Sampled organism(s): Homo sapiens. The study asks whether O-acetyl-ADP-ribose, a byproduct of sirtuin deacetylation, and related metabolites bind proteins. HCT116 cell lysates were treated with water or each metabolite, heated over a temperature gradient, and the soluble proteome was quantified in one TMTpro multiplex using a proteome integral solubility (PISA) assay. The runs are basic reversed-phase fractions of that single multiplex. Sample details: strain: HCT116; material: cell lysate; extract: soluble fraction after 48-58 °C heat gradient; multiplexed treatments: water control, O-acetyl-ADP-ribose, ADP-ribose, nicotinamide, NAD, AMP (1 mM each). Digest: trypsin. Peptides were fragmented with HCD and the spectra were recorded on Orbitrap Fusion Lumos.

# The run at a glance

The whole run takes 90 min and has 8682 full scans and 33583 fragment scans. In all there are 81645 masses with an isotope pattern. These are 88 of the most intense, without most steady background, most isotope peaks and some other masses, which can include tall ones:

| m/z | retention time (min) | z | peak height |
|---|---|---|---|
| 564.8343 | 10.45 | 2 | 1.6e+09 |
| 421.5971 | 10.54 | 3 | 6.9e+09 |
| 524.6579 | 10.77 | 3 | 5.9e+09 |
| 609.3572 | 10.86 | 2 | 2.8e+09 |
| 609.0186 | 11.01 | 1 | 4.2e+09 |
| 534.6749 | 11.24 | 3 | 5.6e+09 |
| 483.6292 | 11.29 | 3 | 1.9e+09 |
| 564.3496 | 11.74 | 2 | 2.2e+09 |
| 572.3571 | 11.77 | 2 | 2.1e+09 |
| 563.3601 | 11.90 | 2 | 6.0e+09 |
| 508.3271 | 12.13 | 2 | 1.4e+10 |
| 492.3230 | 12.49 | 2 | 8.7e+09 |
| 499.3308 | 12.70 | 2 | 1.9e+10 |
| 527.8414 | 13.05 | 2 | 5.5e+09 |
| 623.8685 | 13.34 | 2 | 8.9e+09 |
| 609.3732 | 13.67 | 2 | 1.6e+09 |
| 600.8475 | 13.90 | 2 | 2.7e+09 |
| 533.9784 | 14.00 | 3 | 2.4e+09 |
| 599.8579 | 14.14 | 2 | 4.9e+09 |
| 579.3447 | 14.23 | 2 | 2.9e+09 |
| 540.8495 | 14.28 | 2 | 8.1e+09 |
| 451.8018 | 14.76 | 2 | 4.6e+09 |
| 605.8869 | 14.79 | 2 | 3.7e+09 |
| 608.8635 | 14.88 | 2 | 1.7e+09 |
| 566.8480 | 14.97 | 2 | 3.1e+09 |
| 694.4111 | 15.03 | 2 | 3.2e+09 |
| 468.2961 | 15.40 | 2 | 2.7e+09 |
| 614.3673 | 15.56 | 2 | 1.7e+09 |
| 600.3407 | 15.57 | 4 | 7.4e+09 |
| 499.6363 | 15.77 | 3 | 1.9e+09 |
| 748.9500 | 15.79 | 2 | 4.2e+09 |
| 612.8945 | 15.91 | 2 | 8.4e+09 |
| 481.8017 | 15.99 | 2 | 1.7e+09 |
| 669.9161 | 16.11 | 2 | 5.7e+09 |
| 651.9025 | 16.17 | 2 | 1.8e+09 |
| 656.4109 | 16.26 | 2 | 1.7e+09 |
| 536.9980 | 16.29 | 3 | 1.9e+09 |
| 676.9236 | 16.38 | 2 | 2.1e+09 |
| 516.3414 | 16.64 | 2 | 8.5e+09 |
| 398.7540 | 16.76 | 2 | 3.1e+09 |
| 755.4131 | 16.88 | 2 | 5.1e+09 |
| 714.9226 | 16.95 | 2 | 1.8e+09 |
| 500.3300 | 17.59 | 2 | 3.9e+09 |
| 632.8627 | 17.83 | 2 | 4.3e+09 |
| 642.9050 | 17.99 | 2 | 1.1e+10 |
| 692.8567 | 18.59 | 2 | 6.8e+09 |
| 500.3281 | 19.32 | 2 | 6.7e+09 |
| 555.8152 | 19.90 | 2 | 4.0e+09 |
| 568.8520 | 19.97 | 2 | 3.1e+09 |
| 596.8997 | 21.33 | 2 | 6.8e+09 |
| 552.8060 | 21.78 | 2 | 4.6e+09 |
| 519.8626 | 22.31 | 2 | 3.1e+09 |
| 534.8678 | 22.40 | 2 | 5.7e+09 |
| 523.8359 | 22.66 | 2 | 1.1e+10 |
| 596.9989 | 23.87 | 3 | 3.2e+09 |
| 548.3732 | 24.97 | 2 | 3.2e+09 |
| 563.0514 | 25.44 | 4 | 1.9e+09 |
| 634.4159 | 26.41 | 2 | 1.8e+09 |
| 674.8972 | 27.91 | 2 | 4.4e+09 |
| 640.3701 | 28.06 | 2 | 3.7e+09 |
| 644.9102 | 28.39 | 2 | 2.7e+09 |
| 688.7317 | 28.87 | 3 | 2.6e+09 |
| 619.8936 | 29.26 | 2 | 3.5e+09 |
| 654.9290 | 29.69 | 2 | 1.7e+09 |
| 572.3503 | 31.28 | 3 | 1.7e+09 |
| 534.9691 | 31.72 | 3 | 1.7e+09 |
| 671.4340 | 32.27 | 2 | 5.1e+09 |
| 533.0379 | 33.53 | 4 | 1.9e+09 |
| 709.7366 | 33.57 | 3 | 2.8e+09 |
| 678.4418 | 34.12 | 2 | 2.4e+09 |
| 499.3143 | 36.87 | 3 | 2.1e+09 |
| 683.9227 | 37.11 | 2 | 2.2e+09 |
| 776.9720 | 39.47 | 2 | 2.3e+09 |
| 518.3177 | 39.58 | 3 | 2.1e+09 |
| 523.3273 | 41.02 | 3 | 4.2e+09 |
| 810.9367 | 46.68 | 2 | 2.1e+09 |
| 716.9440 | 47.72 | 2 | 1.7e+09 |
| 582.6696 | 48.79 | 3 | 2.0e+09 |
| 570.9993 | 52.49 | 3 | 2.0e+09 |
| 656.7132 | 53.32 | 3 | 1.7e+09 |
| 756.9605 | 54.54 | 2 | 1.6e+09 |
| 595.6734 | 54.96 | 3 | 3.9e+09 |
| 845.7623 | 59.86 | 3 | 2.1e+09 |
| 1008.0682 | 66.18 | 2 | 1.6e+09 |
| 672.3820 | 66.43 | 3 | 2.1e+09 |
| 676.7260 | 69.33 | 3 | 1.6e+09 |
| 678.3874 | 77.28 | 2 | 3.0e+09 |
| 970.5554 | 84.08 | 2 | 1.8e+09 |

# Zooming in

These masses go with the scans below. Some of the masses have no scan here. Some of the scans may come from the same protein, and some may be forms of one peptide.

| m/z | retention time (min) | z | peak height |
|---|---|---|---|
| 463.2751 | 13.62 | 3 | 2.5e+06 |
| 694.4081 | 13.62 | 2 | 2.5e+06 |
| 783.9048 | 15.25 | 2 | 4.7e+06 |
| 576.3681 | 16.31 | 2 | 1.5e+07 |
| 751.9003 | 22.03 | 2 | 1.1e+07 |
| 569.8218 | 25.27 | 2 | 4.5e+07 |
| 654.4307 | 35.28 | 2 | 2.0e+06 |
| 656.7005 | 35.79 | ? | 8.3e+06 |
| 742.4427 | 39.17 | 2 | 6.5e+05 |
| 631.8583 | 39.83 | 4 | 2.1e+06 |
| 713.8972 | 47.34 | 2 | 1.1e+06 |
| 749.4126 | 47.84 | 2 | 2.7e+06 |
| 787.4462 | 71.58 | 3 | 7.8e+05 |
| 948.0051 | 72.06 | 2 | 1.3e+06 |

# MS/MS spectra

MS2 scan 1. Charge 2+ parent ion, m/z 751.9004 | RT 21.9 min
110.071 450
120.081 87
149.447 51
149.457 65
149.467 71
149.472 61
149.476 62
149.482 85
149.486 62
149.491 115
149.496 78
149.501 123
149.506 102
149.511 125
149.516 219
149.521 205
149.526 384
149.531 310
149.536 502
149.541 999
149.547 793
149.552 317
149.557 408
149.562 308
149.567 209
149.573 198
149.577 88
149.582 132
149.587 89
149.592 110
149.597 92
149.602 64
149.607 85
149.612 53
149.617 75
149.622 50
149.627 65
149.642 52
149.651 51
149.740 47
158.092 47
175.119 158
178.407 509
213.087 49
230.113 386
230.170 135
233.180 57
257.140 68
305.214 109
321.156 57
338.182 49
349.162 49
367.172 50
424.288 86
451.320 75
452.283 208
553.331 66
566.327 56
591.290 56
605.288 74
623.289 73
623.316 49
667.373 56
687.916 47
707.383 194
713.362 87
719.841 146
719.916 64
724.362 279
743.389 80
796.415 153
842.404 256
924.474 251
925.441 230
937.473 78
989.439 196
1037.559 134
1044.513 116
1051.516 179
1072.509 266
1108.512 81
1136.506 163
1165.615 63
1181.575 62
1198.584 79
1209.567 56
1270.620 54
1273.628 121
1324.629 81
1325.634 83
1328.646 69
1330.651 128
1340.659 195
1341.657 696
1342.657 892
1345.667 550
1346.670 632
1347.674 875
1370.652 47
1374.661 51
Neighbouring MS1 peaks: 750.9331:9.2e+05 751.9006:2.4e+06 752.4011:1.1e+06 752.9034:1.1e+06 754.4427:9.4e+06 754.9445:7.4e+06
Assigned peaks:
175.119: y1
338.182: y2
707.383: y5
937.473: y7
1051.516: y8
452.283: b1
566.327: b2
667.373: b3
796.415: b4
924.474: b5
1037.559: b6
1165.615: b7
158.092: y1-NH3
321.156: y2-NH3
424.288: a1
743.389: prec-NH3^2
120.081: imm. F
305.214: intact tag
Match: (+304.21)-FNTEQIQYR
Posterior probability: 0.90
Lower-ranked matches: none close

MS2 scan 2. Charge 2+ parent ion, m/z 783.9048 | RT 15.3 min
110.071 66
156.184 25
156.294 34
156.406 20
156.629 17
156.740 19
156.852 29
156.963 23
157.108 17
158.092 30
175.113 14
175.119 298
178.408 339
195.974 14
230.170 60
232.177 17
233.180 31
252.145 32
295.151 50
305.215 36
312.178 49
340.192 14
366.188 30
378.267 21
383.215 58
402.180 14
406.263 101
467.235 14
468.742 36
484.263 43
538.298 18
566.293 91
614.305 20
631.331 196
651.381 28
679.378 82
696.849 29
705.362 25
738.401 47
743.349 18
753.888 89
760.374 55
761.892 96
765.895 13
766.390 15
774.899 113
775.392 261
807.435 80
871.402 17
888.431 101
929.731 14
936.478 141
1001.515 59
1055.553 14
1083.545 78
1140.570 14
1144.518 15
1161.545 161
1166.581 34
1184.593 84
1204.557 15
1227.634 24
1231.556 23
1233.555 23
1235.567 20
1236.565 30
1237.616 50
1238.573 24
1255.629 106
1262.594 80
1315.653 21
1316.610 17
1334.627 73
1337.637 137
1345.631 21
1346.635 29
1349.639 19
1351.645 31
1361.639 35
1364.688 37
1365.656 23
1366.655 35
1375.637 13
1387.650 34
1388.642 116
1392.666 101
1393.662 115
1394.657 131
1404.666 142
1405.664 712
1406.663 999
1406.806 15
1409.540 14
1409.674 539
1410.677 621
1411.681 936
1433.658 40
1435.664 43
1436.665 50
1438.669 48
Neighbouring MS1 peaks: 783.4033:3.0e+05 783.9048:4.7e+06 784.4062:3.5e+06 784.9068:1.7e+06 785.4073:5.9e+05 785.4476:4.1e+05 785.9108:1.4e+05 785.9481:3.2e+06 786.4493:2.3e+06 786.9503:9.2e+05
Assigned peaks:
175.119: y1
312.178: y2
383.215: y3
484.263: y4
631.331: y5
760.374: y6
888.431: y7
1001.515: y8
1161.545: y9
406.263: b1
566.293: b2
679.378: b3
807.435: b4
936.478: b5
1083.545: b6
1184.593: b7
1255.629: b8
696.849: b9^2
157.108: y1-H2O
158.092: y1-NH3
295.151: y2-NH3
366.188: y3-NH3
467.235: y4-NH3
614.305: y5-NH3
743.349: y6-NH3
871.402: y7-NH3
1144.518: y9-NH3
1166.581: b7-H2O
1237.616: b8-H2O
378.267: a1
538.298: a2
651.381: a3
1055.553: a6
1227.634: a8
774.899: prec-H2O^2
775.392: prec-NH3^2
402.180: C(+57.02)IQ internal
110.071: imm. H
305.215: intact tag
Match: (+304.21)-TC(+57.02)IQEFTAHR
Posterior probability: 0.99
Lower-ranked matches: none close

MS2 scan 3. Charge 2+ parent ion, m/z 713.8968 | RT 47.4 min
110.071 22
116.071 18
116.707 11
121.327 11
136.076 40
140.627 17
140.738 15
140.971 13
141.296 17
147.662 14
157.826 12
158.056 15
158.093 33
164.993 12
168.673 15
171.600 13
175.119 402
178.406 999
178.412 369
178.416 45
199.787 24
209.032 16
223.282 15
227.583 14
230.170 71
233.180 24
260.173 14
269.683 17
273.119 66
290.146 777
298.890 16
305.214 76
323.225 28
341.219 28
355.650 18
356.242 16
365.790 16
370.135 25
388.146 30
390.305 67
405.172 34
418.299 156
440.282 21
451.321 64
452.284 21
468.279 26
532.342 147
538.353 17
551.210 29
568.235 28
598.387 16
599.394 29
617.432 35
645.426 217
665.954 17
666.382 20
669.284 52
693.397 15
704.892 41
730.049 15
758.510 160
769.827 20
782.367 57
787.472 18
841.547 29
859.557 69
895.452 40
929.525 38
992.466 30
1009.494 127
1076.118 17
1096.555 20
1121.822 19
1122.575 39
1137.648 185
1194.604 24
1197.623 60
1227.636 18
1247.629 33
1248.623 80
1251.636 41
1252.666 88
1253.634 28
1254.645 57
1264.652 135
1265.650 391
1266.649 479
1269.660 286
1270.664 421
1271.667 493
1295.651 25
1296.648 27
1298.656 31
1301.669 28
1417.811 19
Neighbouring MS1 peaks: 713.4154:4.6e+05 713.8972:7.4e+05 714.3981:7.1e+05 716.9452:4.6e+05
Assigned peaks:
175.119: y1
290.146: y2
405.172: y3
568.235: y4
669.284: y5
782.367: y6
895.452: y7
1009.494: y8
418.299: b1
532.342: b2
645.426: b3
758.510: b4
859.557: b5
1137.648: b7
1252.666: b8
158.093: y1-NH3
273.119: y2-NH3
388.146: y3-NH3
551.210: y4-NH3
992.466: y8-NH3
841.547: b5-H2O
390.305: a1
617.432: a3
704.892: prec-H2O^2
341.219: NLI internal
136.076: imm. Y
305.214: intact tag
Match: (+304.21)-INLITYDDR
Posterior probability: 0.99
Lower-ranked matches: none close

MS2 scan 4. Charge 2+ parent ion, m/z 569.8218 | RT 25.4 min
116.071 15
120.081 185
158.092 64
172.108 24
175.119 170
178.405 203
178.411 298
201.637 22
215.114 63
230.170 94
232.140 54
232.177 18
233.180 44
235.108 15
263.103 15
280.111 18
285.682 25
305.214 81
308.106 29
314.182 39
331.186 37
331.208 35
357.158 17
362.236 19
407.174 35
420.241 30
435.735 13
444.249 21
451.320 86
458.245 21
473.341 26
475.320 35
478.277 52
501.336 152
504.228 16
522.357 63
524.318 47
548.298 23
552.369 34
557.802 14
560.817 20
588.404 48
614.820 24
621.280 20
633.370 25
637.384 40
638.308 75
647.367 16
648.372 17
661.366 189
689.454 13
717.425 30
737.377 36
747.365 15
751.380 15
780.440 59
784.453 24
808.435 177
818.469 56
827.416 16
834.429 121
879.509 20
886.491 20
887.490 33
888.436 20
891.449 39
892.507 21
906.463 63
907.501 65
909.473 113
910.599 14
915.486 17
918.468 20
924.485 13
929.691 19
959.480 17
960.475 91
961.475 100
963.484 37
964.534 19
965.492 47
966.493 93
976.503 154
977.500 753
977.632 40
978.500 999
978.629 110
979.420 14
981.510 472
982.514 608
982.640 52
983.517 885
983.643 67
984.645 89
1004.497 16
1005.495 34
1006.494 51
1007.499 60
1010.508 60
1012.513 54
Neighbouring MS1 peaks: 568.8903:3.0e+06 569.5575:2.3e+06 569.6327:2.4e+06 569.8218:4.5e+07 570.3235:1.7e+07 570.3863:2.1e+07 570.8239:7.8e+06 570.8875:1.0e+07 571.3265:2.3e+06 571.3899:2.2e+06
Assigned peaks:
175.119: y1
232.140: y2
331.208: y3
478.277: y4
638.308: y5
737.377: y6
501.336: b2
661.366: b3
808.435: b4
907.501: b5
158.092: y1-NH3
215.114: y2-NH3
314.182: y3-NH3
621.280: y5-NH3
473.341: a2
633.370: a3
780.440: a4
879.509: a5
560.817: prec-H2O^2
120.081: imm. F
305.214: intact tag
Match: (+304.21)-PVC(+57.02)FVGR
Posterior probability: 0.99
Lower-ranked matches: none close

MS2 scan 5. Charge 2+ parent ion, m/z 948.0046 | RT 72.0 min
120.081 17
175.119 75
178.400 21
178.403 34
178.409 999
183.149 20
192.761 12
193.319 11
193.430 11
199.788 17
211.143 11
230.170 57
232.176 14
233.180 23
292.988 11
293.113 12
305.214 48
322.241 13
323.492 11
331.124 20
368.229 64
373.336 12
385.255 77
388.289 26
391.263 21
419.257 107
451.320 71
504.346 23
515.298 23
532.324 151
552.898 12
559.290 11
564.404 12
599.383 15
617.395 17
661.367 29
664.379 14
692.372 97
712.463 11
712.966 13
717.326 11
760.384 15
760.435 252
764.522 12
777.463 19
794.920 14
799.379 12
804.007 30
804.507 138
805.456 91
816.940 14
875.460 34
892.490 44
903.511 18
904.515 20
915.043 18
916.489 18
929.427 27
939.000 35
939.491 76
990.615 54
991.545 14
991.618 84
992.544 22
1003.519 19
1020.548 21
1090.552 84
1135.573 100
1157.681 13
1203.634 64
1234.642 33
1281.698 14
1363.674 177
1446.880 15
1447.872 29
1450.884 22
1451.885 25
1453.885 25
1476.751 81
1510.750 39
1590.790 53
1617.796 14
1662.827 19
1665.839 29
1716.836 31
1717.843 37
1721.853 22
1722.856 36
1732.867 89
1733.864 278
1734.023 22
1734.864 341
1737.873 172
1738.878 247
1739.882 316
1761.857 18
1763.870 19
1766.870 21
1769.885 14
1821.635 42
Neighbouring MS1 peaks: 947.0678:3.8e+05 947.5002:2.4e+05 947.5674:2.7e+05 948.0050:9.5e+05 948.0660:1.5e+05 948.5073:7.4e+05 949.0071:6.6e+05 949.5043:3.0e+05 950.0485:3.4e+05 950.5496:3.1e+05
Assigned peaks:
175.119: y1
385.255: y3
532.324: y4
661.367: y5
760.435: y6
875.460: y7
1003.519: y8
1090.552: y9
1203.634: y10
1476.751: y12
419.257: b1
692.372: b3
805.456: b4
892.490: b5
1020.548: b6
1135.573: b7
1234.642: b8
1363.674: b9
1510.750: b10
368.229: y3-NH3
515.298: y4-NH3
1590.790: b11-NH3
391.263: a1
504.346: a2
664.379: a3
777.463: a4
992.544: a6
939.000: prec-H2O^2
939.491: prec-NH3^2
331.124: SQD internal
120.081: imm. F
305.214: intact tag
Match: (+304.21)-NLC(+57.02)ISQDVEFPIR
Posterior probability: 0.99
Lower-ranked matches: none close

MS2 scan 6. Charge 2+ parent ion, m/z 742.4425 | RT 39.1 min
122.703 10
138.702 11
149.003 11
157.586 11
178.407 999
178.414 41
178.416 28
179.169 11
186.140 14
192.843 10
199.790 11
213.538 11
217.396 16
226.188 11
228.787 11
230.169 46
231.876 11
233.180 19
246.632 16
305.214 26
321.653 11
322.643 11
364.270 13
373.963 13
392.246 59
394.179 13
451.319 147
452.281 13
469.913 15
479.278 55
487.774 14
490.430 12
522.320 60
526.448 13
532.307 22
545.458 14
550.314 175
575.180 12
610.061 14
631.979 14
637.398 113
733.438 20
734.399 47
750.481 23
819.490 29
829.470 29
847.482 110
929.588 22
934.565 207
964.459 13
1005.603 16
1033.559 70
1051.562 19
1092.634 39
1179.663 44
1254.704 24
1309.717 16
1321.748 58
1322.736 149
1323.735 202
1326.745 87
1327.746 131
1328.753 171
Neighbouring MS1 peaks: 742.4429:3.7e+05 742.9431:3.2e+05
Assigned peaks:
451.319: y1
637.398: y2
750.481: y3
934.565: y5
1005.603: y6
1092.634: y7
392.246: b1
479.278: b2
550.314: b3
734.399: b5
847.482: b6
1033.559: b7
532.307: b3-H2O
829.470: b6-H2O
522.320: a3
819.490: a6
733.438: prec-H2O^2
305.214: intact tag
Match: (+304.21)-SSAPSLWK(+304.21)
Posterior probability: 0.99
Lower-ranked matches: none close

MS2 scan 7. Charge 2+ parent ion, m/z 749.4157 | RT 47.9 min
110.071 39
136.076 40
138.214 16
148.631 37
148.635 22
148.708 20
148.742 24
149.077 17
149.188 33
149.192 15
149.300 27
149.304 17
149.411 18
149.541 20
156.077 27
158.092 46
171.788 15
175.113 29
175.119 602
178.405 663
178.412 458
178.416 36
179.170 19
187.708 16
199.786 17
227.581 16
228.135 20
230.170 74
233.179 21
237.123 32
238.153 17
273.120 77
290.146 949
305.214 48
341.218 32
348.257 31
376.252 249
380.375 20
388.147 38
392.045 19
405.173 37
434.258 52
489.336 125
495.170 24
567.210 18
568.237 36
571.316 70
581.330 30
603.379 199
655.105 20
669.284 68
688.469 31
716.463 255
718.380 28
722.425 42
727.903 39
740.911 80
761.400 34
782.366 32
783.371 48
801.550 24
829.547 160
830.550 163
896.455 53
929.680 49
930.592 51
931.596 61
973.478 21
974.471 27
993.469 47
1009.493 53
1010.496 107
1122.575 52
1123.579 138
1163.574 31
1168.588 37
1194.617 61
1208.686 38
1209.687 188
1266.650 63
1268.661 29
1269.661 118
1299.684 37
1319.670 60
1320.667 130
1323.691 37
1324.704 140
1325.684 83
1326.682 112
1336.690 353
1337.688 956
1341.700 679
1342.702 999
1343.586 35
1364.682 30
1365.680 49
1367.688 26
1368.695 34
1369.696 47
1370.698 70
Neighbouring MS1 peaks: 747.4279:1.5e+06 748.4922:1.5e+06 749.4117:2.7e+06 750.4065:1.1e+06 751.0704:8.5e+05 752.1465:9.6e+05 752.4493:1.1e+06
Against scan 3, this peptide measures about 71.04 Da heavier. The peaks in common include that scan's y1, y2, y3, y4, y5, y6 and y8. Shifted by that mass: scan 3's b1 to 489.336 (b2 here), b2 to 603.379 (b3 here), b3 to 716.463 (b4 here), b4 to 829.547 (b5 here), b5 to 930.592 (b6 here).
Assigned peaks:
175.119: y1
290.146: y2
405.173: y3
568.237: y4
669.284: y5
782.366: y6
1009.493: y8
1122.575: y9
376.252: b1
489.336: b2
603.379: b3
716.463: b4
829.547: b5
930.592: b6
1208.686: b8
158.092: y1-NH3
273.120: y2-NH3
388.147: y3-NH3
348.257: a1
688.469: a4
801.550: a5
341.218: INL internal
495.170: TYDD internal
136.076: imm. Y
305.214: intact tag
830.550: b5 13C
Match: (+304.21)-AINLITYDDR
Posterior probability: 0.99
Lower-ranked matches: none close

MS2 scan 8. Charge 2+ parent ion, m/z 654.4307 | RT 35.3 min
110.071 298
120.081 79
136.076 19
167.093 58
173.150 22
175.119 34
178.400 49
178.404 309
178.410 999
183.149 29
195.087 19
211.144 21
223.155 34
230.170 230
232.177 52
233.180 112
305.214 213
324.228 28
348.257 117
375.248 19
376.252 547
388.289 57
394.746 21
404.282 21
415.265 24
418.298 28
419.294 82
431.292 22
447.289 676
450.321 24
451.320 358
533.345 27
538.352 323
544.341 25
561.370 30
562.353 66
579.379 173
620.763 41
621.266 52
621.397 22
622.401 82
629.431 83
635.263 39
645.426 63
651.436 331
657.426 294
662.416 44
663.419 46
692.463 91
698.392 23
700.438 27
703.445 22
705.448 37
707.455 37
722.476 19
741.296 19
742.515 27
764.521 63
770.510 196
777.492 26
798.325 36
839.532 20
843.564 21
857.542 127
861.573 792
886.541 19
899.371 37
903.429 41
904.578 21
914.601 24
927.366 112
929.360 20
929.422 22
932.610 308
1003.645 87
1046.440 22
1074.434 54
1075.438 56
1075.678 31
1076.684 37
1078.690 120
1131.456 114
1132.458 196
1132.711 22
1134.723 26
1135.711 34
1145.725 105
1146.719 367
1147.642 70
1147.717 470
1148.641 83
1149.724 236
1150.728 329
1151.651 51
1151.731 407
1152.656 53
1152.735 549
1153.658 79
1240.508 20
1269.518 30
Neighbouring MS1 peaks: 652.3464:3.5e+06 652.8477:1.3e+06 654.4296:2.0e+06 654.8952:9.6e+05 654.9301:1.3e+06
Assigned peaks:
451.320: y1
538.352: y2
651.436: y3
764.521: y4
861.573: y5
431.292: y5^2
932.610: y6
376.252: b1
447.289: b2
544.341: b3
657.426: b4
770.510: b5
857.542: b6
843.564: y5-H2O
914.601: y6-H2O
839.532: b6-H2O
348.257: a1
419.294: a2
629.431: a4
742.515: a5
645.426: prec-H2O^2
324.228: PIL internal
305.214: intact tag
Match: (+304.21)-AAPILSK(+304.21)
Posterior probability: 0.99
Lower-ranked matches: none close

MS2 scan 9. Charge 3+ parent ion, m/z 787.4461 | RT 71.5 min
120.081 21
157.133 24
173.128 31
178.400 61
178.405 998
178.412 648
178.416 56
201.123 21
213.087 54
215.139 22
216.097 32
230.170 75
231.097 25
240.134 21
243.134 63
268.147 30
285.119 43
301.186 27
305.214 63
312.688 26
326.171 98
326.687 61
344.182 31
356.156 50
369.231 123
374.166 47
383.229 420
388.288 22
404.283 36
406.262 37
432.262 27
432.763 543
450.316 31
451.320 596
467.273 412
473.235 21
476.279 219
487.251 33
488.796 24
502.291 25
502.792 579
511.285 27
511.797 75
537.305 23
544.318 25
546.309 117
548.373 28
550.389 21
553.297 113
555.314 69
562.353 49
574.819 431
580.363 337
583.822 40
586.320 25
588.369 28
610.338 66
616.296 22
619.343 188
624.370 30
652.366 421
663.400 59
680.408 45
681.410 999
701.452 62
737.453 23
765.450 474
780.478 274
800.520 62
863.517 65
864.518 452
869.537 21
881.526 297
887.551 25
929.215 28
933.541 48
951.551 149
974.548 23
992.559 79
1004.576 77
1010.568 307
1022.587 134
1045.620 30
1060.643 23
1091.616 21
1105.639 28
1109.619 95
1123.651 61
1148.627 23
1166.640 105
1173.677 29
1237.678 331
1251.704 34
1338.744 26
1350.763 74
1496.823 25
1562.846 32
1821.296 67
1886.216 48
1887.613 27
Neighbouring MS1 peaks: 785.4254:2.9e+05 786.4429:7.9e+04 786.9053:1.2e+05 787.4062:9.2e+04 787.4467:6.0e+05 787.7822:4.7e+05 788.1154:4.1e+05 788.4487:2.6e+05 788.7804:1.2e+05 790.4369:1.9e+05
Assigned peaks:
451.320: y1
580.363: y2
681.410: y3
780.478: y4
881.526: y5
1010.568: y6
1123.651: y7
1251.704: y9
1338.744: y10
1496.823: y12
406.262: b1
553.297: b2
652.366: b3
765.450: b4
864.518: b5
951.551: b6
1022.587: b7
1109.619: b8
1166.640: b9
1237.678: b10
1350.763: b11
562.353: y2-H2O
663.400: y3-H2O
863.517: y5-H2O
432.262: y5-H2O^2
992.559: y6-H2O
1105.639: y7-H2O
588.369: b3-CH4SO
701.452: b4-CH4SO
800.520: b5-CH4SO
887.551: b6-CH4SO
933.541: b6-H2O
1004.576: b7-H2O
1045.620: b8-CH4SO
1091.616: b8-H2O
1148.627: b9-H2O
1173.677: b10-CH4SO
1562.846: b13-H2O
624.370: a3
737.453: a4
173.128: TV-CO internal
201.123: TV internal
213.087: ET-H2O internal
215.139: IE-CO internal
216.097: ASG internal
231.097: ET internal
243.134: IE internal
326.171: IET-H2O internal
344.182: IET internal
305.214: intact tag
Match: (+304.21)-TM(+15.99)VIVSASGAIETVTEK(+304.21)
Posterior probability: 0.99
Lower-ranked matches: none close

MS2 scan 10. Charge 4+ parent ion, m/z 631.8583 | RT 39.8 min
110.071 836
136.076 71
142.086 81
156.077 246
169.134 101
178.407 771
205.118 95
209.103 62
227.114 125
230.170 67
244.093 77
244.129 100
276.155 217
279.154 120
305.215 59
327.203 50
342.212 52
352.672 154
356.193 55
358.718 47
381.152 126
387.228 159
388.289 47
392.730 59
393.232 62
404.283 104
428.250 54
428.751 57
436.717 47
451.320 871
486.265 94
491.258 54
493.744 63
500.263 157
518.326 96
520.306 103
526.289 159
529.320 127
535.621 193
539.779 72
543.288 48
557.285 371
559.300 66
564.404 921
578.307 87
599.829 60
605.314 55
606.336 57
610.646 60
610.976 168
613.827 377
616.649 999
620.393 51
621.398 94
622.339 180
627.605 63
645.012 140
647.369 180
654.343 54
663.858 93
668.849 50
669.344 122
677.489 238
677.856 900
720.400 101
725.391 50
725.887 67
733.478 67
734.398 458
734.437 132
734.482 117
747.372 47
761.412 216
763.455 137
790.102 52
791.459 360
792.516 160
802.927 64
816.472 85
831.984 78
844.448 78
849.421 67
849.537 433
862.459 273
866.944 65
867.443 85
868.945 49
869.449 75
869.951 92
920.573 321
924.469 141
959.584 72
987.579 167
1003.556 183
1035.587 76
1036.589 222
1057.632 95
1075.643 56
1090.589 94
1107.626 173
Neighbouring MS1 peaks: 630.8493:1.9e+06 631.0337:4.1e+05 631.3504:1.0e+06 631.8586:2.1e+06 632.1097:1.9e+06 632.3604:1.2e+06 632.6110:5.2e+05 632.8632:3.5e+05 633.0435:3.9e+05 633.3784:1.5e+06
Assigned peaks:
451.320: y1
564.404: y2
677.489: y3
792.516: y4
849.537: y5
920.573: y6
1057.632: y7
529.320: y7^2
763.455: y11^2
831.984: y12^2
404.283: b1
518.326: b2
647.369: b3
761.412: b4
862.459: b5
500.263: b6^2
557.285: b7^2
613.827: b8^2
677.856: b9^2
734.398: b10^2
802.927: b11^2
535.621: b11^3
559.300: b12^3
578.307: b13^3
924.469: b14^2
616.649: b14^3
654.343: b15^3
844.448: b5-H2O
491.258: b6-H2O^2
605.314: b8-NH3^2
668.849: b9-H2O^2
669.344: b9-NH3^2
725.391: b10-H2O^2
725.887: b10-NH3^2
627.605: prec-NH3^4
209.103: HA internal
244.093: NE internal
356.193: NLQ internal
381.152: HAGD internal
110.071: imm. H
305.215: intact tag
Match: (+304.21)-VNENTHNLQIHAGDILK(+304.21)
Posterior probability: 0.99
Lower-ranked matches: none close

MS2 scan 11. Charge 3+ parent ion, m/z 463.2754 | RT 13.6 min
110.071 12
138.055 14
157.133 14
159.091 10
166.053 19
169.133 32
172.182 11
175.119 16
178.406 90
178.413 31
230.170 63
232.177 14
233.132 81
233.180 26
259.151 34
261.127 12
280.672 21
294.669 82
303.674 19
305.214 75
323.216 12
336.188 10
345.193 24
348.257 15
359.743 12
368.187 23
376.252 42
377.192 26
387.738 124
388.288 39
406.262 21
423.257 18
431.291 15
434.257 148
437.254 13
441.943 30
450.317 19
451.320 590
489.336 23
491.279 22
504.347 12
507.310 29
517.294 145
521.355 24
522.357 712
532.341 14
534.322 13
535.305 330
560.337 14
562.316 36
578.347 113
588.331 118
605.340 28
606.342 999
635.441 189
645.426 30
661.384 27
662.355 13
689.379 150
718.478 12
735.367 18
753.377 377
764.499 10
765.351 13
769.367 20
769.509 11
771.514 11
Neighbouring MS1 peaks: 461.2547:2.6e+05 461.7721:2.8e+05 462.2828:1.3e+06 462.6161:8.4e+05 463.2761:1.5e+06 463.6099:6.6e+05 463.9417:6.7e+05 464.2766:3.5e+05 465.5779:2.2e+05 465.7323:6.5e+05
Assigned peaks:
451.320: y1
522.357: y2
635.441: y3
434.257: b1
535.305: b2
606.342: b3
753.377: b4
504.347: y2-H2O
718.478: y4-CH4SO
517.294: b2-H2O
588.331: b3-H2O
689.379: b4-CH4SO
735.367: b4-H2O
406.262: a1
507.310: a2
578.347: a3
441.943: prec-CH4SO^3
233.132: M(+15.99)I-CO internal
261.127: M(+15.99)I internal
305.214: intact tag
Match: (+304.21)-ETAM(+15.99)IAK(+304.21)
Posterior probability: 0.99
Lower-ranked matches: none close

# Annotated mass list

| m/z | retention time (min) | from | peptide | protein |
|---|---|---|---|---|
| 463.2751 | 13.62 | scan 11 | (+304.21)-ETAM(+15.99)IAK(+304.21) | STRN |
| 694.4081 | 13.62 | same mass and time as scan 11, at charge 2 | (+304.21)-ETAM(+15.99)IAK(+304.21) | STRN |
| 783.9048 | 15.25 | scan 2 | (+304.21)-TC(+57.02)IQEFTAHR | STRN |
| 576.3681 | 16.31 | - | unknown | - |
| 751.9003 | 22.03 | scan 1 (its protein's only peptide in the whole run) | (+304.21)-FNTEQIQYR | FAM83B (rests on one peptide) |
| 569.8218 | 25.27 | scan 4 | (+304.21)-PVC(+57.02)FVGR | RPA3 |
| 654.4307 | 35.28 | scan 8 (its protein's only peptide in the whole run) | (+304.21)-AAPILSK(+304.21) | ANK3 (rests on one peptide) |
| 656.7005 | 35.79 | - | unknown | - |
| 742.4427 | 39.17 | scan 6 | (+304.21)-SSAPSLWK(+304.21) | KBTBD4 |
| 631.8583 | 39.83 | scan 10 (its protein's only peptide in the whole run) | (+304.21)-VNENTHNLQIHAGDILK(+304.21) | AMZ2 (rests on one peptide) |
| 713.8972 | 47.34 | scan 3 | (+304.21)-INLITYDDR | DDX6 |
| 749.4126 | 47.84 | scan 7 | (+304.21)-AINLITYDDR | DDX6 |
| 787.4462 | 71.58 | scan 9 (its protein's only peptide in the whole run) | (+304.21)-TM(+15.99)VIVSASGAIETVTEK(+304.21) | TTC33 (rests on one peptide) |
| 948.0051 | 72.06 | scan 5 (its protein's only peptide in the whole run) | (+304.21)-NLC(+57.02)ISQDVEFPIR | ZFYVE28 (rests on one peptide) |

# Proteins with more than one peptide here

- Scans 2 and 11: 2 peptides of Striatin (STRN, O43815). These scans cover residues 215-221 and 739-748 of its 780 residues.
- Scans 3 and 7: 2 peptides of Probable ATP-dependent RNA helicase DDX6 (DDX6, P26196). These scans cover residues 434-443 of its 483 residues.